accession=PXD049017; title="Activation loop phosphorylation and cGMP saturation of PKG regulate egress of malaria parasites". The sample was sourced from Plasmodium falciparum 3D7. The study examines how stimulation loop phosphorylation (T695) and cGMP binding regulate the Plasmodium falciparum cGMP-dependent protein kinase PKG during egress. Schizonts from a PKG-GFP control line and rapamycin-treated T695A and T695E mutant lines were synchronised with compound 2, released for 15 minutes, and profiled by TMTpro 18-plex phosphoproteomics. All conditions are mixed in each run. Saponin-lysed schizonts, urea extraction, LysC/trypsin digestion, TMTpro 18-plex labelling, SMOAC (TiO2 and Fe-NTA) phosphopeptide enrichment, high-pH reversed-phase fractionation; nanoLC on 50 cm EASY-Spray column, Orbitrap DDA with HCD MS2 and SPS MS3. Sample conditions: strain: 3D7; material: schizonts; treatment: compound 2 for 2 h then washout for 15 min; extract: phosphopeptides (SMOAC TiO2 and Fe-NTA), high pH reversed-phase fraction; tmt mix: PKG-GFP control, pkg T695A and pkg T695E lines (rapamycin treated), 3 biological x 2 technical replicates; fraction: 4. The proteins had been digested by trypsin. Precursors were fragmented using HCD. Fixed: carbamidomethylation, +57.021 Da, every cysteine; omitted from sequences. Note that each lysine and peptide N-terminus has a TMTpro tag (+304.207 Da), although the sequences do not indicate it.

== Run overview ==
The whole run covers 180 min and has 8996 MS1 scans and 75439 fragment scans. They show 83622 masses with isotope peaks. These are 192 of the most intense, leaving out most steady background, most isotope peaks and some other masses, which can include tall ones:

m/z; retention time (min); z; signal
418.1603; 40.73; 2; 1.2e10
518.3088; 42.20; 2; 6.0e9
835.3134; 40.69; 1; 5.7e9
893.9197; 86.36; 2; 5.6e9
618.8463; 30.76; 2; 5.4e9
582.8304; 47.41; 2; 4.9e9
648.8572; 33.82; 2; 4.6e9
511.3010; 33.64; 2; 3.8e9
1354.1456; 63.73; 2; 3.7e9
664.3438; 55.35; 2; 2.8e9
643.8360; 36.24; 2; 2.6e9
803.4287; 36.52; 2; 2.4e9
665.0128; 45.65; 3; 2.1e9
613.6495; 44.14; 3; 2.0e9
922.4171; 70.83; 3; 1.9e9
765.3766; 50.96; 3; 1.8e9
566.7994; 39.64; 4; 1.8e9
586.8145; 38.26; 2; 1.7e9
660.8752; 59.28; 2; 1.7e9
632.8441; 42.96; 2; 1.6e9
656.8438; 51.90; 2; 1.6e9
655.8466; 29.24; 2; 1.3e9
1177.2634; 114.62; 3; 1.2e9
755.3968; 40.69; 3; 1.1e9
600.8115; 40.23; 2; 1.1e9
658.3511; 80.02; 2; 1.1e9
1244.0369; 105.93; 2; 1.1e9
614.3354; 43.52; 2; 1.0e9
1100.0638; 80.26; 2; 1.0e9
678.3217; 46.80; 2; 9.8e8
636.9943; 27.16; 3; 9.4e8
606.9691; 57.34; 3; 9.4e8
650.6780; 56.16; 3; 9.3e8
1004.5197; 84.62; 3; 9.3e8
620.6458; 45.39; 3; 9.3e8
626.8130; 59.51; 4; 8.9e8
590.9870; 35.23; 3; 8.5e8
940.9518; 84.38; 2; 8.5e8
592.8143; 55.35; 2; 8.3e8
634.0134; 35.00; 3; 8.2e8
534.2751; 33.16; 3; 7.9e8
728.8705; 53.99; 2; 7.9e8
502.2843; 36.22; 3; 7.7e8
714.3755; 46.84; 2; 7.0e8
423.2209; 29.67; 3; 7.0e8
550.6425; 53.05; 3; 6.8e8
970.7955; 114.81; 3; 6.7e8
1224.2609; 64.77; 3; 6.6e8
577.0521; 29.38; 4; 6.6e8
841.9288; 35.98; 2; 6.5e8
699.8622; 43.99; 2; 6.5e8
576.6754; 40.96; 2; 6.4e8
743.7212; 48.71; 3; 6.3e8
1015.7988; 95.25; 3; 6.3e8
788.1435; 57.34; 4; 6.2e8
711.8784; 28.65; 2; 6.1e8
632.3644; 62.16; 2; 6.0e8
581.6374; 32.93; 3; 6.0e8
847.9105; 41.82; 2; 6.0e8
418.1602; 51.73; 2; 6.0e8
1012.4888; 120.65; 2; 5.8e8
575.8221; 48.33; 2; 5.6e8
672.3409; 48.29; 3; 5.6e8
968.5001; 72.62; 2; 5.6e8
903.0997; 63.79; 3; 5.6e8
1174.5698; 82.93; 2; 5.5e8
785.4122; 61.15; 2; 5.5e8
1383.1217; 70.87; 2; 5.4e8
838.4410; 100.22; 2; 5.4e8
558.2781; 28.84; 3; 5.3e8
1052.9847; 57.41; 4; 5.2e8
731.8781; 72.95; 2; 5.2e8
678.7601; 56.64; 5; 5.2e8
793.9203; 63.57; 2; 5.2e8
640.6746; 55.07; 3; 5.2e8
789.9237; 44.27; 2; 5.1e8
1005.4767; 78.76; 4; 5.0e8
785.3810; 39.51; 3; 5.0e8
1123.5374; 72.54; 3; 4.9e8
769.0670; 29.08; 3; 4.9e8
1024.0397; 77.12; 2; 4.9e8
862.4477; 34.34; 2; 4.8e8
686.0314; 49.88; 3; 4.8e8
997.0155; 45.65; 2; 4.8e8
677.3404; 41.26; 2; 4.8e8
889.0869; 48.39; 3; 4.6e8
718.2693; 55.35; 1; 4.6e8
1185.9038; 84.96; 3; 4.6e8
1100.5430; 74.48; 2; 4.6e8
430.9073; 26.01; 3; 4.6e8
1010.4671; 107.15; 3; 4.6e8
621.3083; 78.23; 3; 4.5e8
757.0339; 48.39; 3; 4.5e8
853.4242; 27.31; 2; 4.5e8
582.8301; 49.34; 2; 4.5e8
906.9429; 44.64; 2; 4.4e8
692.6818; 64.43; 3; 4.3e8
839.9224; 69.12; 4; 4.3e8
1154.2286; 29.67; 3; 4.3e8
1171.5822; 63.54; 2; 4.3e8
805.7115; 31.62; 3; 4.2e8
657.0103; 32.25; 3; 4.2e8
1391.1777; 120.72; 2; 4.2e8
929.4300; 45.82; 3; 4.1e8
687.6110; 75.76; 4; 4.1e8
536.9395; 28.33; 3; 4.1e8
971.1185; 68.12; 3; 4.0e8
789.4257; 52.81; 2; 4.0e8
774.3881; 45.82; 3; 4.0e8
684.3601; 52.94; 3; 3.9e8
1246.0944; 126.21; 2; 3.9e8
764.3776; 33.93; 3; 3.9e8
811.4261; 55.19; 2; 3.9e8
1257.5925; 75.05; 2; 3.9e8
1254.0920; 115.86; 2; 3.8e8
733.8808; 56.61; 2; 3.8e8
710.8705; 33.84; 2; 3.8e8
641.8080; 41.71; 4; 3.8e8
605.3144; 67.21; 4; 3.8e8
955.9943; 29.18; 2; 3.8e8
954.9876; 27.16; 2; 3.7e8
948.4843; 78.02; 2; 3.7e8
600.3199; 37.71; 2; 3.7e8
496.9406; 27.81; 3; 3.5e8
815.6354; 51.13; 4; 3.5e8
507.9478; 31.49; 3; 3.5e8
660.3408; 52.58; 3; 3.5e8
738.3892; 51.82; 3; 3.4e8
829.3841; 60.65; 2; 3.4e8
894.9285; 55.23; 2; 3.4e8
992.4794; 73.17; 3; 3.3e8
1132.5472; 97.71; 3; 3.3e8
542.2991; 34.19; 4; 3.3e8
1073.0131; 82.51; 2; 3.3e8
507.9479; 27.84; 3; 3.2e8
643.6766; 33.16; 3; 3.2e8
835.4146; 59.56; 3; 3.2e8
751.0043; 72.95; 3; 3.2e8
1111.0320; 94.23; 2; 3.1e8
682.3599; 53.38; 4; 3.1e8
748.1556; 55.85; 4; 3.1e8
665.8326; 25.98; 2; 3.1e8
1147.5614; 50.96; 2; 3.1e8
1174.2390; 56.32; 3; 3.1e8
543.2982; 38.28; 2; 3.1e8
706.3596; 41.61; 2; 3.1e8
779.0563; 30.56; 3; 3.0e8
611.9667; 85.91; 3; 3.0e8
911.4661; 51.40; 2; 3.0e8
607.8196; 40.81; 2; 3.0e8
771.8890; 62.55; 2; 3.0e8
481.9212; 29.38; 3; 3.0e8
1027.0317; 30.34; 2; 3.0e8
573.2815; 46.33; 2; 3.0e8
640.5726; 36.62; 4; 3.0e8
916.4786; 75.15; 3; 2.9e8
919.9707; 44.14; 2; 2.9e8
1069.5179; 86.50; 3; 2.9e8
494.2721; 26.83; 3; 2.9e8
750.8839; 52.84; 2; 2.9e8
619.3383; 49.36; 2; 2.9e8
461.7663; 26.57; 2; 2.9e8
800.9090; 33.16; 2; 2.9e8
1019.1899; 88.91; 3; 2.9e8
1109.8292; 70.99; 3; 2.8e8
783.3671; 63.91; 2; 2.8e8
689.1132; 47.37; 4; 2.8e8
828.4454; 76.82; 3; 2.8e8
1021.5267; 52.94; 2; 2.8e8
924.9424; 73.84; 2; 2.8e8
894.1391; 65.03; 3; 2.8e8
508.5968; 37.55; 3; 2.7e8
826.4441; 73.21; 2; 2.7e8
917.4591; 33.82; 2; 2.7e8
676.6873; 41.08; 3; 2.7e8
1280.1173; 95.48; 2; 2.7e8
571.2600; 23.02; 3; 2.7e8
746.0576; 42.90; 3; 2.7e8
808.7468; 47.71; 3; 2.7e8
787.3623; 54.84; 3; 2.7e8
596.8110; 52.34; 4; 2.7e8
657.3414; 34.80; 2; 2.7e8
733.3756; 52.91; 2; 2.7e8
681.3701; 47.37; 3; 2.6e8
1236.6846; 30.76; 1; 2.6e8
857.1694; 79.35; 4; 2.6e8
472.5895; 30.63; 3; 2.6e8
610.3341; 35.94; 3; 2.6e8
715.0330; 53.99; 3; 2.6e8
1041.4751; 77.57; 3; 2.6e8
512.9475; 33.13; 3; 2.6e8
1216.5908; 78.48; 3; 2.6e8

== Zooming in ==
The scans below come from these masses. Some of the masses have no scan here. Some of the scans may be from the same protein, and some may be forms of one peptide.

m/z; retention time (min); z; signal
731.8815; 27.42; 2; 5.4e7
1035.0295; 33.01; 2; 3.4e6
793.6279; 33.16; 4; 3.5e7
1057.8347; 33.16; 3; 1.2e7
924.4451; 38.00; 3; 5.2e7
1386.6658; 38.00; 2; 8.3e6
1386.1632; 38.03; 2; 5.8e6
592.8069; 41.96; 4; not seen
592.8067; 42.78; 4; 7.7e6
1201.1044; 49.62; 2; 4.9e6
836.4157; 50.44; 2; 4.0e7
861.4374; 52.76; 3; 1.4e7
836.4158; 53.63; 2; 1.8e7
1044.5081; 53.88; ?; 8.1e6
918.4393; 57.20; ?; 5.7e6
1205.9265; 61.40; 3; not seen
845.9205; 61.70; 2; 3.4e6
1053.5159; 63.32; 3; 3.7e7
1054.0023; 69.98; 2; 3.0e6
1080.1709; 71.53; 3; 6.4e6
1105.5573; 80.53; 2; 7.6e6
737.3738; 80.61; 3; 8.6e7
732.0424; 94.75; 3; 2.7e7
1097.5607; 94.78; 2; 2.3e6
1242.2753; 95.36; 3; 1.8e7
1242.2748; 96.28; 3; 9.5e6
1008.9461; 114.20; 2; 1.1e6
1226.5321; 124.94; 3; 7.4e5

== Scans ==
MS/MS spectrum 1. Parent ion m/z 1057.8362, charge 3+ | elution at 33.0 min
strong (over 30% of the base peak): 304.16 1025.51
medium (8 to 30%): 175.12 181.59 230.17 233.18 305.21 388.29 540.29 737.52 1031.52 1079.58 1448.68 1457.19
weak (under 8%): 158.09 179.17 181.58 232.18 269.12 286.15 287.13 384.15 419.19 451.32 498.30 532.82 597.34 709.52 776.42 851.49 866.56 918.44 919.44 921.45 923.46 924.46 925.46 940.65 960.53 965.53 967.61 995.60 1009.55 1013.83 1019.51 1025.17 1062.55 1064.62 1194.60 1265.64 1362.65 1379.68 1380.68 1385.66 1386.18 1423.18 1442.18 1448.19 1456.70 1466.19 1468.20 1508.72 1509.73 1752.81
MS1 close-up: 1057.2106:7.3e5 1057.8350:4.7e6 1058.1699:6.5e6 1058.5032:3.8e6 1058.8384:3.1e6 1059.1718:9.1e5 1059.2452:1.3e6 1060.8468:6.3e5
Explained peaks: y1+ at 175.12, y2+ at 304.16, y3+ at 419.19, y4+ at 851.49, y5+ at 965.53, y6+ at 1079.58, y6++ at 540.29, y7+ at 1194.60, y8+ at 1265.64, y9+ at 1379.68, y10+ at 1508.72, b1+ at 737.52, b2+ at 866.56, b3+ at 995.60, b3++ at 498.30, y1-NH3+ at 158.09, y2-H2O+ at 286.15, y2-NH3+ at 287.13, y6-NH3+ at 1062.55, y9-NH3+ at 1362.65, b4-H3PO4+ at 1064.62, b4-H3PO4++ at 532.82, b5-H3PO4++ at 597.34, a1+ at 709.52, a3+ at 967.61, precursor-H3PO4+++ at 1025.17, int. DNNK at 776.42, intact tag at 305.21, y9+ 13C at 1380.68, y10+ 13C at 1509.73
Rank 1: KEES[Phospho]EENEENADNNKDER [confident]
Protein: Ubiquitin carboxyl-terminal hydrolase, putative (PF3D7_0726500, Q8IBJ1)

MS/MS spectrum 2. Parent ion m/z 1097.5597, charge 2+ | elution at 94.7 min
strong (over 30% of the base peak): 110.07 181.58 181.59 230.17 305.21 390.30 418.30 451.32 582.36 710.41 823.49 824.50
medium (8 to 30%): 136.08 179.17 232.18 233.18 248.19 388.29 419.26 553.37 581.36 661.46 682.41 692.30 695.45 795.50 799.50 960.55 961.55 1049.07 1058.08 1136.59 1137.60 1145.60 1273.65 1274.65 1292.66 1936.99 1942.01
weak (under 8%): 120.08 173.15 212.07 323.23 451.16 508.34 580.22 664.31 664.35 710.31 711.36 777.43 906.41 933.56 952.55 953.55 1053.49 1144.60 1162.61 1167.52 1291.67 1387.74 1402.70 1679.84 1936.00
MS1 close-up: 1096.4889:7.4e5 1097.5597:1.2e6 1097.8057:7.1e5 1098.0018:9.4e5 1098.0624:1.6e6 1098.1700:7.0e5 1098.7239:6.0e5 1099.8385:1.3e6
Explained peaks: y1+ at 451.32, y2+ at 582.36, y3+ at 695.45, y5+ at 952.55, b1+ at 418.30, b2+ at 581.36, b3+ at 710.41, b4+ at 823.49, b5+ at 960.55, y7-H3PO4+ at 1136.59, b7-H3PO4+ at 1144.60, b8-H3PO4+ at 1273.65, a1+ at 390.30, a2+ at 553.37, a3+ at 682.41, a4+ at 795.50, imm H at 110.07, imm Y at 136.08, intact tag at 305.21, b4+ 13C at 824.50, y5+ 13C at 953.55, b8-H3PO4+ 13C at 1274.65
Rank 1: IYELHS[Phospho]DEQLMK [probable]; IYELHS[Phospho]DQELMK [unlikely]
These differ by one swap of neighbours.
Protein: Ubiquitin carboxyl-terminal hydrolase, putative (PF3D7_0726500, Q8IBJ1)

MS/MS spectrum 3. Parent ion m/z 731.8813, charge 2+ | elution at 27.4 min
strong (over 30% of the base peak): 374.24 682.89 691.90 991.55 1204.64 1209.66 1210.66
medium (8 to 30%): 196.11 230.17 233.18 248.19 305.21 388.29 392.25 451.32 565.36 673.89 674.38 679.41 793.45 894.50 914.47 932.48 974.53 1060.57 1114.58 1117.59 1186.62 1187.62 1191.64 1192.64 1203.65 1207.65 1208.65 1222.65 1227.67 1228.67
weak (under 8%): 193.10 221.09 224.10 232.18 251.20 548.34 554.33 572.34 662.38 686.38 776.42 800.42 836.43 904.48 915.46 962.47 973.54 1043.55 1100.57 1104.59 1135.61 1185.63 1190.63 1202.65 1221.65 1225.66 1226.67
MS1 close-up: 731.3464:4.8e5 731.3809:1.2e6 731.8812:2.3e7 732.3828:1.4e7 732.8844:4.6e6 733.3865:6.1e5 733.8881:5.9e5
Explained peaks: y1+ at 451.32, y2+ at 565.36, y3+ at 679.41, y4+ at 793.45, y5+ at 894.50, y6+ at 991.55, y2-NH3+ at 548.34, y3-NH3+ at 662.38, y4-NH3+ at 776.42, y6-H2O+ at 973.54, y6-NH3+ at 974.53, b3-H3PO4+ at 572.34, b4-H3PO4+ at 686.38, b5-H3PO4+ at 800.42, b6-H3PO4+ at 914.47, precursor-H3PO4++ at 682.89, intact tag at 305.21
Rank 1: S[Phospho]PTNNNK [confident]
Protein: Ubiquitin carboxyl-terminal hydrolase, putative (PF3D7_0726500, Q8IBJ1)

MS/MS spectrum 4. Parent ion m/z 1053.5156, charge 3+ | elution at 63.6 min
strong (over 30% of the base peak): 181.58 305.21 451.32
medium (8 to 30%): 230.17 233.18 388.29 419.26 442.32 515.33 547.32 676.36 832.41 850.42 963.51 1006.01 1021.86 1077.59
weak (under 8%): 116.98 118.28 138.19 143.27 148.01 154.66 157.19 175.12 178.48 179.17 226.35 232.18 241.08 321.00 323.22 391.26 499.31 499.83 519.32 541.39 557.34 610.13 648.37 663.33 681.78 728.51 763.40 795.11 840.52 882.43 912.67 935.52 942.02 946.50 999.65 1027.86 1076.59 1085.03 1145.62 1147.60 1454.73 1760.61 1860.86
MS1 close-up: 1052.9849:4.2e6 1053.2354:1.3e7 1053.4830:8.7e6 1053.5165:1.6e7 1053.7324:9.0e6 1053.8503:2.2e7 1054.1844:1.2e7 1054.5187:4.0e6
Explained peaks: y1+ at 451.32, y2++ at 442.32, y3++ at 499.83, y4++ at 557.34, b1+ at 419.26, b2+ at 547.32, b3+ at 676.36, b4+ at 763.40, b5+ at 850.42, b6+ at 963.51, b7+ at 1076.59, b5-H2O+ at 832.41, b8-H3PO4+ at 1145.62, a1+ at 391.26, a2+ at 519.32, a3+ at 648.37, a6+ at 935.52, intact tag at 305.21
Rank 1: NQESSILS[Phospho]NSNDEQDDDKK [possible]; NQESSILSNS[Phospho]NDEQDDDKK [possible]
Same sequence; the site is what is uncertain.
Protein: Ubiquitin carboxyl-terminal hydrolase, putative (PF3D7_0726500, Q8IBJ1)

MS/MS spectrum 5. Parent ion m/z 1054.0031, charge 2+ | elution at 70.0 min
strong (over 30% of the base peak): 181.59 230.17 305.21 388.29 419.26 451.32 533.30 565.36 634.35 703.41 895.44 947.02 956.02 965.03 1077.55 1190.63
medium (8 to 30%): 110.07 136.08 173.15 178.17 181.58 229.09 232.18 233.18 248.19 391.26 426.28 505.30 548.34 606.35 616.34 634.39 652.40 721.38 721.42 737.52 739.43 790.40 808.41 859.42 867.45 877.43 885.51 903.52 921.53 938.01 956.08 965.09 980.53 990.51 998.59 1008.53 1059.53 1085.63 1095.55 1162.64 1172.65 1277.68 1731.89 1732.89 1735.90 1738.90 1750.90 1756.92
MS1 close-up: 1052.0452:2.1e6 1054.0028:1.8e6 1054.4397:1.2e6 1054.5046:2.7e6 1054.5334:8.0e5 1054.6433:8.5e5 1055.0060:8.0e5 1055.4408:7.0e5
Explained peaks: y1+ at 451.32, y2+ at 565.36, y3+ at 652.40, b1+ at 419.26, b2+ at 533.30, b3+ at 634.35, b4+ at 721.38, b5+ at 808.41, b6+ at 895.44, b7+ at 1008.53, y2-NH3+ at 548.34, y3-H2O+ at 634.39, y4-H3PO4+ at 721.42, b3-H2O+ at 616.34, b5-H2O+ at 790.40, b6-H2O+ at 877.43, b7-H2O+ at 990.51, b8-H3PO4+ at 1077.55, b9-H3PO4+ at 1190.63, a1+ at 391.26, a2+ at 505.30, a3+ at 606.35, a6+ at 867.45, a7+ at 980.53, intact tag at 305.21
Rank 1: NNTSSSIS[Phospho]IS[Phospho]SNK [possible]; NNTSSSIS[Phospho]ISS[Phospho]NK [possible]
Same sequence; the site is what is uncertain.
Protein: Ubiquitin carboxyl-terminal hydrolase, putative (PF3D7_0726500, Q8IBJ1)

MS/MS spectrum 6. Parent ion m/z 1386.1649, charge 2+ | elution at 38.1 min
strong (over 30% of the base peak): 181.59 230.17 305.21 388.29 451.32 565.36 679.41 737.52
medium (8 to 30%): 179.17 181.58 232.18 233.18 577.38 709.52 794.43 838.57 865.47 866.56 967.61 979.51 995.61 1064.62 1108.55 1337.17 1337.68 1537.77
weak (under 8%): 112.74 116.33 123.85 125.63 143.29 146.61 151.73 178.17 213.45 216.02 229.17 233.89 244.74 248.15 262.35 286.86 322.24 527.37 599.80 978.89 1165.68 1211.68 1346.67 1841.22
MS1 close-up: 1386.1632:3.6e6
Relative to scan 1, the neutral mass is about 400.17 Da lighter. The peaks in common include scan 1's b1+, b2+ and b3+. Shifted by that mass: that scan's y4+ to 451.32 (y1+ here), y5+ to 565.36 (y2+ here), y6+ to 679.41 (y3+ here), y7+ to 794.43 (y4+ here), y8+ to 865.47 (y5+ here).
Explained peaks: y1+ at 451.32, y2+ at 565.36, y3+ at 679.41, y4+ at 794.43, y5+ at 865.47, y6+ at 979.51, y7+ at 1108.55, b1+ at 737.52, b2+ at 866.56, b3+ at 995.61, b4-H3PO4+ at 1064.62, a1+ at 709.52, a2+ at 838.57, a3+ at 967.61, precursor-H3PO4++ at 1337.17, intact tag at 305.21, precursor-H3PO4++ 13C at 1337.68
Rank 1: KEES[Phospho]EENEENADNNK [confident]
Protein: Ubiquitin carboxyl-terminal hydrolase, putative (PF3D7_0726500, Q8IBJ1)

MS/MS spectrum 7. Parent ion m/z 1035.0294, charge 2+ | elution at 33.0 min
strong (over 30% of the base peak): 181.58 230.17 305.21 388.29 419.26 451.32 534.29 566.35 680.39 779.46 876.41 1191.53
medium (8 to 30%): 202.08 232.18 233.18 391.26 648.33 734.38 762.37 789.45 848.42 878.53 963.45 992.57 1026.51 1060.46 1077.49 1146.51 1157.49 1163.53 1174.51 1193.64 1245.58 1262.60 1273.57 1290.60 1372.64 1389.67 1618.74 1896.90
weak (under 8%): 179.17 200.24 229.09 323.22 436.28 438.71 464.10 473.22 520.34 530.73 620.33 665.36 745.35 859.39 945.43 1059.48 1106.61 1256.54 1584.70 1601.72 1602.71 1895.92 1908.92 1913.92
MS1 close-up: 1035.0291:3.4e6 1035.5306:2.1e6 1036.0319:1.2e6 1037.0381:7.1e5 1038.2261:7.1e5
Explained peaks: y1+ at 451.32, y2+ at 566.35, y3+ at 680.39, y4+ at 779.46, y5+ at 878.53, y6+ at 992.57, y7+ at 1106.61, y8+ at 1193.64, b1+ at 419.26, b2+ at 534.29, b3+ at 648.33, b4+ at 762.37, b5+ at 876.41, b6+ at 963.45, b7+ at 1077.49, b8+ at 1191.53, b9+ at 1290.60, b10+ at 1389.67, b12+ at 1618.74, b4-NH3+ at 745.35, b5-NH3+ at 859.39, b6-H2O+ at 945.43, b7-H2O+ at 1059.48, b7-NH3+ at 1060.46, b8-NH3+ at 1174.51, b9-NH3+ at 1273.57, b10-NH3+ at 1372.64, b12-NH3+ at 1601.72, a1+ at 391.26, a3+ at 620.33, a4+ at 734.38, a5+ at 848.42, a8+ at 1163.53, a9+ at 1262.60, precursor-NH3++ at 1026.51, int. NS at 202.08, int. NN at 229.09, intact tag at 305.21, b12-NH3+ 13C at 1602.71
Rank 1: NDNNNSNNVVNDK [confident]
Protein: Ubiquitin carboxyl-terminal hydrolase, putative (PF3D7_0726500, Q8IBJ1)

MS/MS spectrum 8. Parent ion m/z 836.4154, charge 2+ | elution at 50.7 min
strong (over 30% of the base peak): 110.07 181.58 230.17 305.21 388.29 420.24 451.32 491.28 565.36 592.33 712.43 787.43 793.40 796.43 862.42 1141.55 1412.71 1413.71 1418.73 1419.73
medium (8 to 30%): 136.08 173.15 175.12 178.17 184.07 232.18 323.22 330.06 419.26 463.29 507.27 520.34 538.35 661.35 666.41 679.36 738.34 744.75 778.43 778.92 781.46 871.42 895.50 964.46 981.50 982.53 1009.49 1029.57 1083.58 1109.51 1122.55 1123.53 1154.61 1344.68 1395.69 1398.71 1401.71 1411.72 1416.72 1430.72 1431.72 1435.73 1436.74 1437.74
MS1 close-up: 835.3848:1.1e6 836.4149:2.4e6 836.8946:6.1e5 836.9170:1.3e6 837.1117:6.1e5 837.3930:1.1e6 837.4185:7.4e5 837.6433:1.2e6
Explained peaks: y1+ at 451.32, y2+ at 565.36, y3+ at 712.43, b1+ at 420.24, b2+ at 491.28, b3+ at 592.33, b4+ at 679.36, b5+ at 793.40, y4-H3PO4+ at 781.46, y5-H3PO4+ at 895.50, y6-H3PO4+ at 982.53, y7-H3PO4+ at 1083.58, y8-H3PO4+ at 1154.61, b4-H2O+ at 661.35, b6-H3PO4+ at 862.42, b7-H3PO4+ at 1009.49, b8-H3PO4+ at 1123.53, a2+ at 463.29, precursor-H3PO4++ at 787.43, intact tag at 305.21
Rank 1: DATSNS[Phospho]FNK [confident]
Protein: Ubiquitin carboxyl-terminal hydrolase, putative (PF3D7_0726500, Q8IBJ1)

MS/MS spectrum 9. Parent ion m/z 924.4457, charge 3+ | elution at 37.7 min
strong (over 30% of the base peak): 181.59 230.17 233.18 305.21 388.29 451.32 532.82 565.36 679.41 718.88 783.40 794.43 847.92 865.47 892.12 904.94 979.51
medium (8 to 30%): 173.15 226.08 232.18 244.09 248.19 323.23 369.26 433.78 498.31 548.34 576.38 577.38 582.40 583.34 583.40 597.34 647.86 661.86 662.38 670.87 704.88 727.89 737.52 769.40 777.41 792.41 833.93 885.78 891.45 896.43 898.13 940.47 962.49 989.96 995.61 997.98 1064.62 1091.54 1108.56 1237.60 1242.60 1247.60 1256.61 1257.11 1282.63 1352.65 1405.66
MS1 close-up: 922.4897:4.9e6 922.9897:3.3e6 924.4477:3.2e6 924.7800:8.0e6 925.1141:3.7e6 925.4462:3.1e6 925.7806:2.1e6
Same neutral mass as scan 6, in a different charge state and at about the same time. The peaks in common include that scan's b3+, y1+, y2+, y3+, y4+, y5+, y6+ and y7+.
Explained peaks: y1+ at 451.32, y2+ at 565.36, y3+ at 679.41, y4+ at 794.43, y5+ at 865.47, y6+ at 979.51, y7+ at 1108.56, y8+ at 1237.60, b1+ at 737.52, b1++ at 369.26, b2++ at 433.78, b3+ at 995.61, b3++ at 498.31, y2-NH3+ at 548.34, y3-NH3+ at 662.38, y4-NH3+ at 777.41, y6-NH3+ at 962.49, y7-NH3+ at 1091.54, b4-H3PO4+ at 1064.62, b4-H3PO4++ at 532.82, b5-H3PO4++ at 597.34, b6-H3PO4++ at 661.86, b7-H3PO4++ at 718.88, b8-H3PO4++ at 783.40, b9-H3PO4++ at 847.92, b10-H3PO4++ at 904.94, b11-H3PO4++ at 940.47, b12-H3PO4++ at 997.98, int. EN-H2O at 226.08, int. EN at 244.09, intact tag at 305.21
Rank 1: KEES[Phospho]EENEENADNNK [confident]
Protein: Ubiquitin carboxyl-terminal hydrolase, putative (PF3D7_0726500, Q8IBJ1)

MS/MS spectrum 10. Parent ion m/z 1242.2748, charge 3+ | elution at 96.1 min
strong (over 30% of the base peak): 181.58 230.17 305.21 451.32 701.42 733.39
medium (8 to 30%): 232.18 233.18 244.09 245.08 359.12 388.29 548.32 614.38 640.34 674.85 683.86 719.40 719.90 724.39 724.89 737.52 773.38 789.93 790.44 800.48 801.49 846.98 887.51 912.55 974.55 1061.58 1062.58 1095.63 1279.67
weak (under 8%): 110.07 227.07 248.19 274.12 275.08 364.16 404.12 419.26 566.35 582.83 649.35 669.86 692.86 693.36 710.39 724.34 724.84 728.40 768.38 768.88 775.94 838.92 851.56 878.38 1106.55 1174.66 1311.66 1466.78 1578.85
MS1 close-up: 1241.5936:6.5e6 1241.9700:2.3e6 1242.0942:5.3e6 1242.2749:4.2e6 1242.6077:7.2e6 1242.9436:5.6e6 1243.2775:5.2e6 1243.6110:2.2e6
Explained peaks: y1+ at 451.32, y2+ at 614.38, y3+ at 701.42, y4+ at 800.48, y5+ at 887.51, y6+ at 974.55, y7+ at 1061.58, y8+ at 1174.66, b1+ at 737.52, b2+ at 851.56, b4+ at 1095.63, b4++ at 548.32, b9++ at 838.92, b5-H3PO4++ at 582.83, b6-H3PO4+ at 1279.67, b6-H3PO4++ at 640.34, b7-H3PO4++ at 683.86, b8-H3PO4++ at 733.39, b8-H2O++ at 773.38, b9-H3PO4+ at 1578.85, b9-H3PO4++ at 789.93, int. ED-H2O at 227.07, int. NE at 244.09, int. ED at 245.08, int. LC at 274.12, int. CN at 275.08, int. NED at 359.12, int. CNE at 404.12, intact tag at 305.21, b9-H3PO4++ 13C at 790.44, y7+ 13C at 1062.58
Rank 1: KNEDS[Phospho]DSVILCNEDENISSSVSYK [probable]
Protein: Ubiquitin carboxyl-terminal hydrolase, putative (PF3D7_0726500, Q8IBJ1)

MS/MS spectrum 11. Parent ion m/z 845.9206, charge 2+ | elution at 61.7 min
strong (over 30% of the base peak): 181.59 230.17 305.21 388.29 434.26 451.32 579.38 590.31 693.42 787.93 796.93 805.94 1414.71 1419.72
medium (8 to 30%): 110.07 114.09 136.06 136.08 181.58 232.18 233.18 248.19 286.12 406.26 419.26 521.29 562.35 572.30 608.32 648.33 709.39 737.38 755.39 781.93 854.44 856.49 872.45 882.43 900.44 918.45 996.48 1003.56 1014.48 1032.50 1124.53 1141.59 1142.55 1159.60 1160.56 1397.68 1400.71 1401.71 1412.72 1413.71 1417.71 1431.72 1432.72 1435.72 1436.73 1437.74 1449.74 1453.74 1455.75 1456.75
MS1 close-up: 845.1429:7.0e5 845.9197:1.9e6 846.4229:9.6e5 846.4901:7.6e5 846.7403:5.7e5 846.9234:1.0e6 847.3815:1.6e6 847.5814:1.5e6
Explained peaks: y1+ at 451.32, y2+ at 579.38, y3+ at 693.42, y4+ at 856.49, y5+ at 1003.56, b1+ at 434.26, b2+ at 521.29, y2-NH3+ at 562.35, y7-H3PO4+ at 1159.60, b3-H3PO4+ at 590.31, b4-H3PO4+ at 737.38, b5-H3PO4+ at 900.44, b6-H3PO4+ at 1014.48, b7-H3PO4+ at 1142.55, a1+ at 406.26, precursor-H3PO4++ at 796.93, imm Y at 136.08, intact tag at 305.21
Rank 1: ESS[Phospho]FYNQK [confident]
Protein: Ubiquitin carboxyl-terminal hydrolase, putative (PF3D7_0726500, Q8IBJ1)

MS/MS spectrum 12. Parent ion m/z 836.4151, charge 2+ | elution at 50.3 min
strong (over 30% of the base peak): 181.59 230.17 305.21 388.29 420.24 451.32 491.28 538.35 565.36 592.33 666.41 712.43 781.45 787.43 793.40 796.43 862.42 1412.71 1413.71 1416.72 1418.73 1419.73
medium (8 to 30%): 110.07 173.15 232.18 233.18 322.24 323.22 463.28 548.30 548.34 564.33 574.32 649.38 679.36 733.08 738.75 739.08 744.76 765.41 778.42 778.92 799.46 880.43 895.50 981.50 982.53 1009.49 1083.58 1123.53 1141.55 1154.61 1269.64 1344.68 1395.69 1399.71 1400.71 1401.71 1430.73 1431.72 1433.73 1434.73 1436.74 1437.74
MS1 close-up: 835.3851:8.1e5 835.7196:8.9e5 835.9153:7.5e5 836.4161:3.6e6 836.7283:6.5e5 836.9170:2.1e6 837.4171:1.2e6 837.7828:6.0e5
The same precursor as scan 8 and at about the same time. The peaks in common include that scan's b1+, b2+, b3+, b4+, b5+, y1+, y2+ and y3+.
Explained peaks: y1+ at 451.32, y2+ at 565.36, y3+ at 712.43, b1+ at 420.24, b2+ at 491.28, b3+ at 592.33, b4+ at 679.36, b5+ at 793.40, y2-NH3+ at 548.34, y4-H3PO4+ at 781.45, y5-H3PO4+ at 895.50, y6-H3PO4+ at 982.53, y7-H3PO4+ at 1083.58, y8-H3PO4+ at 1154.61, b3-H2O+ at 574.32, b6-H3PO4+ at 862.42, b7-H3PO4+ at 1009.49, b8-H3PO4+ at 1123.53, a2+ at 463.28, a3+ at 564.33, a5+ at 765.41, precursor-H3PO4++ at 787.43, intact tag at 305.21
Rank 1: DATSNS[Phospho]FNK [confident]
Protein: Ubiquitin carboxyl-terminal hydrolase, putative (PF3D7_0726500, Q8IBJ1)

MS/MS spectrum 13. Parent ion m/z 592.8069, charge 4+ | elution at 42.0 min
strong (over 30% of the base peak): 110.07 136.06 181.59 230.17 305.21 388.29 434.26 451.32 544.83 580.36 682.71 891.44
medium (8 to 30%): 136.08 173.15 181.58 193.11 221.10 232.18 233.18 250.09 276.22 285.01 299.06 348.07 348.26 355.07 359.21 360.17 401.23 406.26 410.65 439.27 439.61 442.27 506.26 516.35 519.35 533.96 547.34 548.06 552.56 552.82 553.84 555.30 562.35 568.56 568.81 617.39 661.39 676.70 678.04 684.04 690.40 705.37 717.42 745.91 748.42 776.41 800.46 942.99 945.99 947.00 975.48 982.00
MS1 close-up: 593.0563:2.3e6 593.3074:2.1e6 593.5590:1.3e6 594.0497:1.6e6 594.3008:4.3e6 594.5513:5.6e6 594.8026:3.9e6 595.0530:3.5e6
Explained peaks: y1+ at 451.32, y2+ at 580.36, y3+ at 717.42, y3++ at 359.21, b1+ at 434.26, b2+ at 547.34, b3+ at 661.39, b4+ at 776.41, b5+ at 891.44, y2-H2O+ at 562.35, y4-H3PO4+ at 800.46, y6-H3PO4++ at 690.40, a1+ at 406.26, a2+ at 519.35, a4+ at 748.42, imm H at 110.07, intact tag at 305.21
Rank 1: EINDDM[Oxidation]KT[Phospho]HEK [confident]
Protein: Ubiquitin carboxyl-terminal hydrolase, putative (PF3D7_0726500, Q8IBJ1)

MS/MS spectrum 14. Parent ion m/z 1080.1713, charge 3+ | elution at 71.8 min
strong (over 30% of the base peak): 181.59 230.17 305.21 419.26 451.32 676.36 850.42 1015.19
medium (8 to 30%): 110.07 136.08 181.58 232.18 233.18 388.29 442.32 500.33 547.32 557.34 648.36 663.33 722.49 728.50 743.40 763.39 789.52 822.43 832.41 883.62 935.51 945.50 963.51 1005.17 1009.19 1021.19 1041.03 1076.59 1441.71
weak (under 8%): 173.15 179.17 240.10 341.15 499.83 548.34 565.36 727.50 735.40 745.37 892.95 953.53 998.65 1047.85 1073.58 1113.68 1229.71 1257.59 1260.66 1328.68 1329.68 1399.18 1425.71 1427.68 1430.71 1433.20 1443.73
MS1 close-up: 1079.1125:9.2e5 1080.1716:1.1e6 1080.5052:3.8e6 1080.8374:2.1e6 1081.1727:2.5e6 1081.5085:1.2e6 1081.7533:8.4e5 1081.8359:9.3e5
Explained peaks: y1+ at 451.32, y2+ at 883.62, y2++ at 442.32, y3+ at 998.65, y3++ at 499.83, y4+ at 1113.68, y4++ at 557.34, y7++ at 743.40, b1+ at 419.26, b2+ at 547.32, b3+ at 676.36, b4+ at 763.39, b5+ at 850.42, b6+ at 963.51, b7+ at 1076.59, y4-H2O++ at 548.34, b5-H2O+ at 832.41, b6-H2O+ at 945.50, a3+ at 648.36, a4+ at 735.40, a5+ at 822.43, a6+ at 935.51, intact tag at 305.21, y3++ 13C at 500.33
Rank 1: NQESSILS[Phospho]NS[Phospho]NDEQDDDKK [confident]
Protein: Ubiquitin carboxyl-terminal hydrolase, putative (PF3D7_0726500, Q8IBJ1)

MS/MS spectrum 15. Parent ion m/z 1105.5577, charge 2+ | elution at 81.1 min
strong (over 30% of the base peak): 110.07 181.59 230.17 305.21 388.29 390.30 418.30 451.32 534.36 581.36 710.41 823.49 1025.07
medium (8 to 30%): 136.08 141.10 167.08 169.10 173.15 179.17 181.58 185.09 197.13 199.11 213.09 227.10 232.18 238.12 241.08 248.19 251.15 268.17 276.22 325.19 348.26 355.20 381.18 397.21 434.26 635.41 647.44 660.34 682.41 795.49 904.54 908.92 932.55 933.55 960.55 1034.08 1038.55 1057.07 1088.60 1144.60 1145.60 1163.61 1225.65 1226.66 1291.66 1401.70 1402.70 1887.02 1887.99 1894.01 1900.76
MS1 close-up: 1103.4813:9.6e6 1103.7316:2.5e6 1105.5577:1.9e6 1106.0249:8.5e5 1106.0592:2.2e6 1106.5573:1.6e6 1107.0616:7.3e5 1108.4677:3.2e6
Relative to scan 2, this peptide measures about 16.00 Da heavier. Recurring here: scan 2's b1+, b2+, b3+, b4+, b5+ and y1+.
Explained peaks: y1+ at 451.32, b1+ at 418.30, b2+ at 581.36, b3+ at 710.41, b4+ at 823.49, b5+ at 960.55, y2-CH4SO+ at 534.36, y3-CH4SO+ at 647.44, y5-CH4SO+ at 904.54, b7-H3PO4+ at 1144.60, b9-H3PO4+ at 1401.70, a1+ at 390.30, a3+ at 682.41, a4+ at 795.49, a5+ at 932.55, imm H at 110.07, imm Y at 136.08, intact tag at 305.21, a5+ 13C at 933.55, b7-H3PO4+ 13C at 1145.60, b9-H3PO4+ 13C at 1402.70
Rank 1: IYELHS[Phospho]DEQLM[Oxidation]K [confident]
Protein: Ubiquitin carboxyl-terminal hydrolase, putative (PF3D7_0726500, Q8IBJ1)

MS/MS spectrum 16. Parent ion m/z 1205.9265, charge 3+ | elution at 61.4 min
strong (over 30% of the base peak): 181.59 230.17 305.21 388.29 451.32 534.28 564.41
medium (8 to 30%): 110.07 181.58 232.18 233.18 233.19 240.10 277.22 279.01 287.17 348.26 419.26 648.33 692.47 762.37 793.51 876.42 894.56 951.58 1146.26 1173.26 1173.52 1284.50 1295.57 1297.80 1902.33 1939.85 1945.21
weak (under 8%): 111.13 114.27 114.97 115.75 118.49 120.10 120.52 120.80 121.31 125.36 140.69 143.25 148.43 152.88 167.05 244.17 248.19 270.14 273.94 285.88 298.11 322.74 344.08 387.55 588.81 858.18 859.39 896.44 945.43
Explained peaks: y1+ at 451.32, y2+ at 564.41, y3+ at 692.47, y4+ at 793.51, y5+ at 894.56, y6+ at 951.58, b1+ at 419.26, b2+ at 534.28, b3+ at 648.33, b4+ at 762.37, b5+ at 876.42, b5-NH3+ at 859.39, b6-H3PO4+ at 945.43, b8-H3PO4+ at 1173.52, intact tag at 305.21
Rank 1: NDNNNS[Phospho]NNVVNDKM[Oxidation]EEQGTTQLK selected as M+1 [probable]
Protein: Ubiquitin carboxyl-terminal hydrolase, putative (PF3D7_0726500, Q8IBJ1)

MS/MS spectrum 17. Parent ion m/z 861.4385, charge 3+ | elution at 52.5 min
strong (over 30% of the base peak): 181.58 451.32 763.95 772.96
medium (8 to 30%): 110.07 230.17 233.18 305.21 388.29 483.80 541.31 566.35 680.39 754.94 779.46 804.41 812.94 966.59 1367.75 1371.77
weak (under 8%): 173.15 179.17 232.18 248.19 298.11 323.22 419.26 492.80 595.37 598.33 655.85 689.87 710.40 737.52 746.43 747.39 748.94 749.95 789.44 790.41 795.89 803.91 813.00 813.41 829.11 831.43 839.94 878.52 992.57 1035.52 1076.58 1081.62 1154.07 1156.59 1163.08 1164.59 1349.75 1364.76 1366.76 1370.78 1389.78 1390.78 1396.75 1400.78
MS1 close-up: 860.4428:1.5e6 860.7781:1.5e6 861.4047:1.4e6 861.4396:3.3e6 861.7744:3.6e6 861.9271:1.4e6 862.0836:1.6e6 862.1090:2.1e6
Relative to scan 7, the neutral mass is about 513.25 Da heavier. Recurring here: scan 7's y1+, y2+, y3+, y4+, y5+ and y6+.
Explained peaks: y1+ at 451.32, y2+ at 566.35, y3+ at 680.39, y4+ at 779.46, y5+ at 878.52, y6+ at 992.57, b1+ at 737.52, b3+ at 966.59, b3++ at 483.80, b4+ at 1081.62, b4++ at 541.31, b5++ at 598.33, b7-H3PO4++ at 689.87, b9-H3PO4++ at 803.91, intact tag at 305.21
Rank 1: KNDN[Deamidated]NNS[Phospho]NNVVNDK [probable]
Protein: Ubiquitin carboxyl-terminal hydrolase, putative (PF3D7_0726500, Q8IBJ1)

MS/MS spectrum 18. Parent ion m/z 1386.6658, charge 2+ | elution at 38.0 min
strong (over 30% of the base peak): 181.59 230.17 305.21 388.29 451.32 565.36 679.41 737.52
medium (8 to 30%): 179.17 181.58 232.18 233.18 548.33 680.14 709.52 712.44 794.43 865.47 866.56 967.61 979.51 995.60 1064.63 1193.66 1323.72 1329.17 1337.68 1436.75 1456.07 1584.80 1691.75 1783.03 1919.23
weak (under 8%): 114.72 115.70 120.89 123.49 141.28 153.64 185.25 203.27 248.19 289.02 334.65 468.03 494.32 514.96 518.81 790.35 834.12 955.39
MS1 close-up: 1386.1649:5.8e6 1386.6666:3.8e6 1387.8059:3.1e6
Explained peaks: y1+ at 451.32, y2+ at 565.36, y3+ at 679.41, y4+ at 794.43, y5+ at 865.47, y6+ at 979.51, b1+ at 737.52, b2+ at 866.56, b3+ at 995.60, y2-NH3+ at 548.33, b4-H3PO4+ at 1064.63, b5-H3PO4+ at 1193.66, b7-H3PO4+ at 1436.75, a1+ at 709.52, a3+ at 967.61, intact tag at 305.21
Rank 1: KEES[Phospho]EENEENADNNK selected as M+1 [confident]
Protein: Ubiquitin carboxyl-terminal hydrolase, putative (PF3D7_0726500, Q8IBJ1)

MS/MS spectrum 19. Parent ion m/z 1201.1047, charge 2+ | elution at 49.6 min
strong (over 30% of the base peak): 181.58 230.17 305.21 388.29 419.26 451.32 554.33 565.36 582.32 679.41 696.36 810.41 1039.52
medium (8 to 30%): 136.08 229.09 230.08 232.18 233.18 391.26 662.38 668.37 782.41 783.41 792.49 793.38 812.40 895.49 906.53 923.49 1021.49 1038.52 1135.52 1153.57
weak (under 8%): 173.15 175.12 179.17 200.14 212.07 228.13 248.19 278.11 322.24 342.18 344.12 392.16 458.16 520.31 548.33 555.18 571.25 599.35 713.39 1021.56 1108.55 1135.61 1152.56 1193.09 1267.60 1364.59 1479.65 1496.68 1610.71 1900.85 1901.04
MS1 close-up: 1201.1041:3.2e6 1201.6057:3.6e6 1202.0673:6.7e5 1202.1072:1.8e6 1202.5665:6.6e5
Explained peaks: y1+ at 451.32, y2+ at 565.36, y3+ at 679.41, y4+ at 792.49, y5+ at 906.53, y6+ at 1021.56, y7+ at 1135.61, b1+ at 419.26, b2+ at 582.32, b3+ at 696.36, b4+ at 810.41, b5+ at 923.49, b6+ at 1038.52, b7+ at 1152.56, y2-NH3+ at 548.33, y3-NH3+ at 662.38, b4-NH3+ at 793.38, b6-NH3+ at 1021.49, b7-NH3+ at 1135.52, a1+ at 391.26, a2+ at 554.33, a3+ at 668.37, a4+ at 782.41, a5+ at 895.49, int. NI-CO at 200.14, int. NI at 228.13, int. NN at 229.09, int. DN at 230.08, int. YN at 278.11, int. NNI at 342.18, int. DNN at 344.12, int. YNN at 392.16, int. DNNN at 458.16, imm Y at 136.08, intact tag at 305.21, b6+ 13C at 1039.52, b7+ 13C at 1153.57
Rank 1: NYNNIDNNNDNINNK [confident]
Protein: Ubiquitin carboxyl-terminal hydrolase, putative (PF3D7_0726500, Q8IBJ1)

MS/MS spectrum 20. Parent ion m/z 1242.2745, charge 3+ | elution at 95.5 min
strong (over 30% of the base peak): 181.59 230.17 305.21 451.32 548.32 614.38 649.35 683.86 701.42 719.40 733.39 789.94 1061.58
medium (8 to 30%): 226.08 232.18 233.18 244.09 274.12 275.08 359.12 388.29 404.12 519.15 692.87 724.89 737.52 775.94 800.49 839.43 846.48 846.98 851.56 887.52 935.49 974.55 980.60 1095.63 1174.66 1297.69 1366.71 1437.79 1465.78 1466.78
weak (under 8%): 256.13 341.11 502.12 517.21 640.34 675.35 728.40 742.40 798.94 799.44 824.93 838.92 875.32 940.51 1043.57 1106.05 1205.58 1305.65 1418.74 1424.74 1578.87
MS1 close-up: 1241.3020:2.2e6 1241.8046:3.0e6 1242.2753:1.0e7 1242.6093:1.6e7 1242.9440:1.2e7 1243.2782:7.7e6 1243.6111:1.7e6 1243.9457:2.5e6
The same precursor as scan 10. A modification may sit on another residue here, which would move the fragments between the two sites. Shared peaks include scan 10's y1+, y2+, y3+, y4+, y5+, y6+, y7+ and y8+.
Explained peaks: y1+ at 451.32, y2+ at 614.38, y3+ at 701.42, y4+ at 800.49, y5+ at 887.52, y6+ at 974.55, y7+ at 1061.58, y8+ at 1174.66, b1+ at 737.52, b2+ at 851.56, b3+ at 980.60, b4+ at 1095.63, b4++ at 548.32, b6+ at 1297.69, b6++ at 649.35, b9++ at 838.92, y7-H2O+ at 1043.57, b6-H2O++ at 640.34, b7-H3PO4+ at 1366.71, b7-H3PO4++ at 683.86, b8-H3PO4+ at 1465.78, b8-H3PO4++ at 733.39, b9-H3PO4+ at 1578.87, b9-H3PO4++ at 789.94, b10-H3PO4++ at 846.48, int. NE-H2O at 226.08, int. NE at 244.09, int. LC at 274.12, int. CN at 275.08, int. NED-H2O at 341.11, int. NED at 359.12, int. CNE at 404.12, int. LCNE at 517.21, int. CNED at 519.15, intact tag at 305.21, b9++ 13C at 839.43, b10-H3PO4++ 13C at 846.98, b8-H3PO4+ 13C at 1466.78
Rank 1: KNEDSDS[Phospho]VILCNEDENISSSVSYK [confident]
Protein: Ubiquitin carboxyl-terminal hydrolase, putative (PF3D7_0726500, Q8IBJ1)

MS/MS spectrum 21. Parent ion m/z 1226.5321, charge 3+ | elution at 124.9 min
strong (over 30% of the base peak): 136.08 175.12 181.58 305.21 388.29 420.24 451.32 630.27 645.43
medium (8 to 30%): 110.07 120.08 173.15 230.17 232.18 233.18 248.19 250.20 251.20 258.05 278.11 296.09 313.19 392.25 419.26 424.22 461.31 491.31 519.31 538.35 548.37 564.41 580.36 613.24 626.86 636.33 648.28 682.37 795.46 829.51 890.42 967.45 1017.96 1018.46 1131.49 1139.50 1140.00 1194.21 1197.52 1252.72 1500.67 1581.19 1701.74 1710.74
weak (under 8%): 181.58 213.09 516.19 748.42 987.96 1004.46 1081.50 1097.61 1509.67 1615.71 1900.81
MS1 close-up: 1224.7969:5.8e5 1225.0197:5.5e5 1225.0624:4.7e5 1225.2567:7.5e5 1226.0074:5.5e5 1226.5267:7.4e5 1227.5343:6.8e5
Explained peaks: y1+ at 175.12, b1+ at 420.24, b2+ at 519.31, b3+ at 682.37, b4+ at 795.46, y5-H3PO4+ at 630.27, y7-H3PO4+ at 890.42, y8-H3PO4+ at 1004.46, y16-H3PO4++ at 1017.96, y18-H3PO4++ at 1139.50, a1+ at 392.25, a2+ at 491.31, imm F at 120.08, imm Y at 136.08, intact tag at 305.21, y18-H3PO4++ 13C at 1140.00
Rank 1: DVYIYNDDQDYTRDANYFNFIPS[Phospho]CER [probable]
Protein: Ubiquitin carboxyl-terminal hydrolase, putative (PF3D7_0726500, Q8IBJ1)

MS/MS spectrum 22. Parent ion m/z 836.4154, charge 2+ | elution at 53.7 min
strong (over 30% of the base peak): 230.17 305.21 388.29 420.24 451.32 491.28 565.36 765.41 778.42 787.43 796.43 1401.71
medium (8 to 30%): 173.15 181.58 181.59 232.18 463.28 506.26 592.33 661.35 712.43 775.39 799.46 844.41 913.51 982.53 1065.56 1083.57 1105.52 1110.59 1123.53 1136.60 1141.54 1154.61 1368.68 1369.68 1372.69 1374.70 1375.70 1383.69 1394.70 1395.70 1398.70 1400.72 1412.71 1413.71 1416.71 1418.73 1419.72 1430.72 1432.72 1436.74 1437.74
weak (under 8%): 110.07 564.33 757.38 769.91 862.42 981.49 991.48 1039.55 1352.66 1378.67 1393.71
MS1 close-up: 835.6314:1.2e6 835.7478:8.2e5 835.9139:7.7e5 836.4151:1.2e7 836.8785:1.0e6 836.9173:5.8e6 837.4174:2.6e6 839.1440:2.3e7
The same precursor as scan 8, but 3 min later. A modification may sit on another residue here, which would move the fragments between the two sites. Shared peaks include that scan's b1+, b2+, b3+, y1+, y2+ and y3+.
Explained peaks: y1+ at 451.32, y2+ at 565.36, y3+ at 712.43, y4+ at 799.46, y5+ at 913.51, b1+ at 420.24, b2+ at 491.28, b3+ at 592.33, y6-H3PO4+ at 982.53, y7-H3PO4+ at 1083.57, y8-H3PO4+ at 1154.61, b4-H3PO4+ at 661.35, b5-H3PO4+ at 775.39, b6-H3PO4+ at 862.42, b8-H3PO4+ at 1123.53, a2+ at 463.28, a3+ at 564.33, precursor-H3PO4++ at 787.43, intact tag at 305.21
Rank 1: DATS[Phospho]NSFNK [confident]
Protein: Ubiquitin carboxyl-terminal hydrolase, putative (PF3D7_0726500, Q8IBJ1)

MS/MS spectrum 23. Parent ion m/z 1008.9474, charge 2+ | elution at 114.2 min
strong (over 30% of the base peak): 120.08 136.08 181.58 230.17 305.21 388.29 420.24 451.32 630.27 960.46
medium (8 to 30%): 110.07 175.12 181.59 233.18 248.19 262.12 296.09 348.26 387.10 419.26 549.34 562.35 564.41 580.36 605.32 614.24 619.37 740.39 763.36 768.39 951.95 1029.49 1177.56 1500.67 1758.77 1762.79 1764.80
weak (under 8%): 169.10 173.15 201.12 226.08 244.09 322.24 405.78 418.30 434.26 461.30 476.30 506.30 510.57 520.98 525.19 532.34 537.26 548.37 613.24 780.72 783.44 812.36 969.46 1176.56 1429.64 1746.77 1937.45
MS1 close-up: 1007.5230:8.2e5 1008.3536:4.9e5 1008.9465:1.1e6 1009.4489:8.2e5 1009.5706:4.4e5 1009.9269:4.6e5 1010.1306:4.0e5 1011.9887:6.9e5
Explained peaks: y1+ at 175.12, b1+ at 420.24, b3+ at 605.32, b4+ at 768.39, b6+ at 1029.49, b7+ at 1176.56, y5-H3PO4+ at 630.27, a4+ at 740.39, imm F at 120.08, imm Y at 136.08, intact tag at 305.21, b7+ 13C at 1177.56
Rank 1: DANYFNFIPS[Phospho]CER [probable]
Protein: Ubiquitin carboxyl-terminal hydrolase, putative (PF3D7_0726500, Q8IBJ1)

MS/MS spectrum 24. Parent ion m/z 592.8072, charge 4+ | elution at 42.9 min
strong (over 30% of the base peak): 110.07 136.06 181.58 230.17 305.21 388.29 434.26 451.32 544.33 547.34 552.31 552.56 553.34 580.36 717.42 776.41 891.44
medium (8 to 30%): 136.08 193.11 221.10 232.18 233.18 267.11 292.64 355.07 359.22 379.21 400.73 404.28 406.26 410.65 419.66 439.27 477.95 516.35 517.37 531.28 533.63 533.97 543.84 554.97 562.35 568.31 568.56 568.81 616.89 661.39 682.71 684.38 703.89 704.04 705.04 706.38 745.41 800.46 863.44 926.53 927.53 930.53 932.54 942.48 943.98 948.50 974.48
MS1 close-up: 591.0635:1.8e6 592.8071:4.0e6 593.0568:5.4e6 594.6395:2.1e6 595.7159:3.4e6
Same precursor as scan 13. Recurring here: scan 13's b2+, b3+, b4+, b5+, y1+, y2+, y3+ and y3++.
Explained peaks: y1+ at 451.32, y2+ at 580.36, y3+ at 717.42, y3++ at 359.22, b1+ at 434.26, b2+ at 547.34, b3+ at 661.39, b4+ at 776.41, b5+ at 891.44, y2-H2O+ at 562.35, y4-H3PO4+ at 800.46, y4-H3PO4++ at 400.73, y5-H3PO4++ at 616.89, b6-CH4SO+ at 974.48, a1+ at 406.26, a5+ at 863.44, precursor-H3PO4++++ at 568.31, imm H at 110.07, intact tag at 305.21, precursor-H3PO4++++ 13C at 568.56, precursor-H3PO4++++ 13C2 at 568.81
Rank 1: EINDDM[Oxidation]KT[Phospho]HEK [confident]
Protein: Ubiquitin carboxyl-terminal hydrolase, putative (PF3D7_0726500, Q8IBJ1)

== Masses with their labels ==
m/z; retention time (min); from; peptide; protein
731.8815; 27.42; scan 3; S[Phospho]PTNNNK; Ubiquitin carboxyl-terminal hydrolase, putative (Q8IBJ1)
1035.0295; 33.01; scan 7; NDNNNSNNVVNDK; Ubiquitin carboxyl-terminal hydrolase, putative (Q8IBJ1)
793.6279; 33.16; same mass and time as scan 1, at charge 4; KEES[Phospho]EENEENADNNKDER; Ubiquitin carboxyl-terminal hydrolase, putative (Q8IBJ1)
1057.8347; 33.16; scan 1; KEES[Phospho]EENEENADNNKDER; Ubiquitin carboxyl-terminal hydrolase, putative (Q8IBJ1)
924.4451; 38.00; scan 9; KEES[Phospho]EENEENADNNK; Ubiquitin carboxyl-terminal hydrolase, putative (Q8IBJ1)
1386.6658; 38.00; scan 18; KEES[Phospho]EENEENADNNK selected as M+1; Ubiquitin carboxyl-terminal hydrolase, putative (Q8IBJ1)
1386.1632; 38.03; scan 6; KEES[Phospho]EENEENADNNK; Ubiquitin carboxyl-terminal hydrolase, putative (Q8IBJ1)
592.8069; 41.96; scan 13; EINDDM[Oxidation]KT[Phospho]HEK; Ubiquitin carboxyl-terminal hydrolase, putative (Q8IBJ1)
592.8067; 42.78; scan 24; EINDDM[Oxidation]KT[Phospho]HEK; Ubiquitin carboxyl-terminal hydrolase, putative (Q8IBJ1)
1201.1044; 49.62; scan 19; NYNNIDNNNDNINNK; Ubiquitin carboxyl-terminal hydrolase, putative (Q8IBJ1)
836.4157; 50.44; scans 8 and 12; DATSNS[Phospho]FNK; Ubiquitin carboxyl-terminal hydrolase, putative (Q8IBJ1)
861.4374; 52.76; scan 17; KNDN[Deamidated]NNS[Phospho]NNVVNDK; Ubiquitin carboxyl-terminal hydrolase, putative (Q8IBJ1)
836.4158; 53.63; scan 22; DATS[Phospho]NSFNK; Ubiquitin carboxyl-terminal hydrolase, putative (Q8IBJ1)
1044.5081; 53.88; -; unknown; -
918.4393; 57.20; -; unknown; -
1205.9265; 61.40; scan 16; NDNNNS[Phospho]NNVVNDKM[Oxidation]EEQGTTQLK selected as M+1; Ubiquitin carboxyl-terminal hydrolase, putative (Q8IBJ1)
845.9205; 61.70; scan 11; ESS[Phospho]FYNQK; Ubiquitin carboxyl-terminal hydrolase, putative (Q8IBJ1)
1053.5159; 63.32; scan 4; NQESSILS[Phospho]NSNDEQDDDKK (site uncertain); Ubiquitin carboxyl-terminal hydrolase, putative (Q8IBJ1)
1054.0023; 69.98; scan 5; NNTSSSIS[Phospho]IS[Phospho]SNK (site uncertain); Ubiquitin carboxyl-terminal hydrolase, putative (Q8IBJ1)
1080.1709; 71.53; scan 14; NQESSILS[Phospho]NS[Phospho]NDEQDDDKK; Ubiquitin carboxyl-terminal hydrolase, putative (Q8IBJ1)
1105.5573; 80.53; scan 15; IYELHS[Phospho]DEQLM[Oxidation]K; Ubiquitin carboxyl-terminal hydrolase, putative (Q8IBJ1)
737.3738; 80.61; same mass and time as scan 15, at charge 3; IYELHS[Phospho]DEQLM[Oxidation]K; Ubiquitin carboxyl-terminal hydrolase, putative (Q8IBJ1)
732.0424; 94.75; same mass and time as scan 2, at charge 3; IYELHS[Phospho]DEQLMK; Ubiquitin carboxyl-terminal hydrolase, putative (Q8IBJ1)
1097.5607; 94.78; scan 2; IYELHS[Phospho]DEQLMK; Ubiquitin carboxyl-terminal hydrolase, putative (Q8IBJ1)
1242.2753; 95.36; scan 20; KNEDSDS[Phospho]VILCNEDENISSSVSYK; Ubiquitin carboxyl-terminal hydrolase, putative (Q8IBJ1)
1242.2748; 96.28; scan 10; KNEDS[Phospho]DSVILCNEDENISSSVSYK; Ubiquitin carboxyl-terminal hydrolase, putative (Q8IBJ1)
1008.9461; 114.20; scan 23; DANYFNFIPS[Phospho]CER; Ubiquitin carboxyl-terminal hydrolase, putative (Q8IBJ1)
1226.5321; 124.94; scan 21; DVYIYNDDQDYTRDANYFNFIPS[Phospho]CER; Ubiquitin carboxyl-terminal hydrolase, putative (Q8IBJ1)

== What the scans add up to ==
- Scans 1, 2, 3, 4, 5, 6, 7, 8, 9, 10, 11, 12, 13, 14, 15, 16, 17, 18, 19, 20, 21, 22, 23 and 24: 16 peptides of Ubiquitin carboxyl-terminal hydrolase, putative (PF3D7_0726500, Q8IBJ1). These scans cover residues 810-821, 1356-1375, 1395-1412, 1671-1685, 2010-2035, 2075-2098, 2183-2190, 2438-2456, 2502-2510, 2652-2675 and 2954-2964 of its 3183 residues.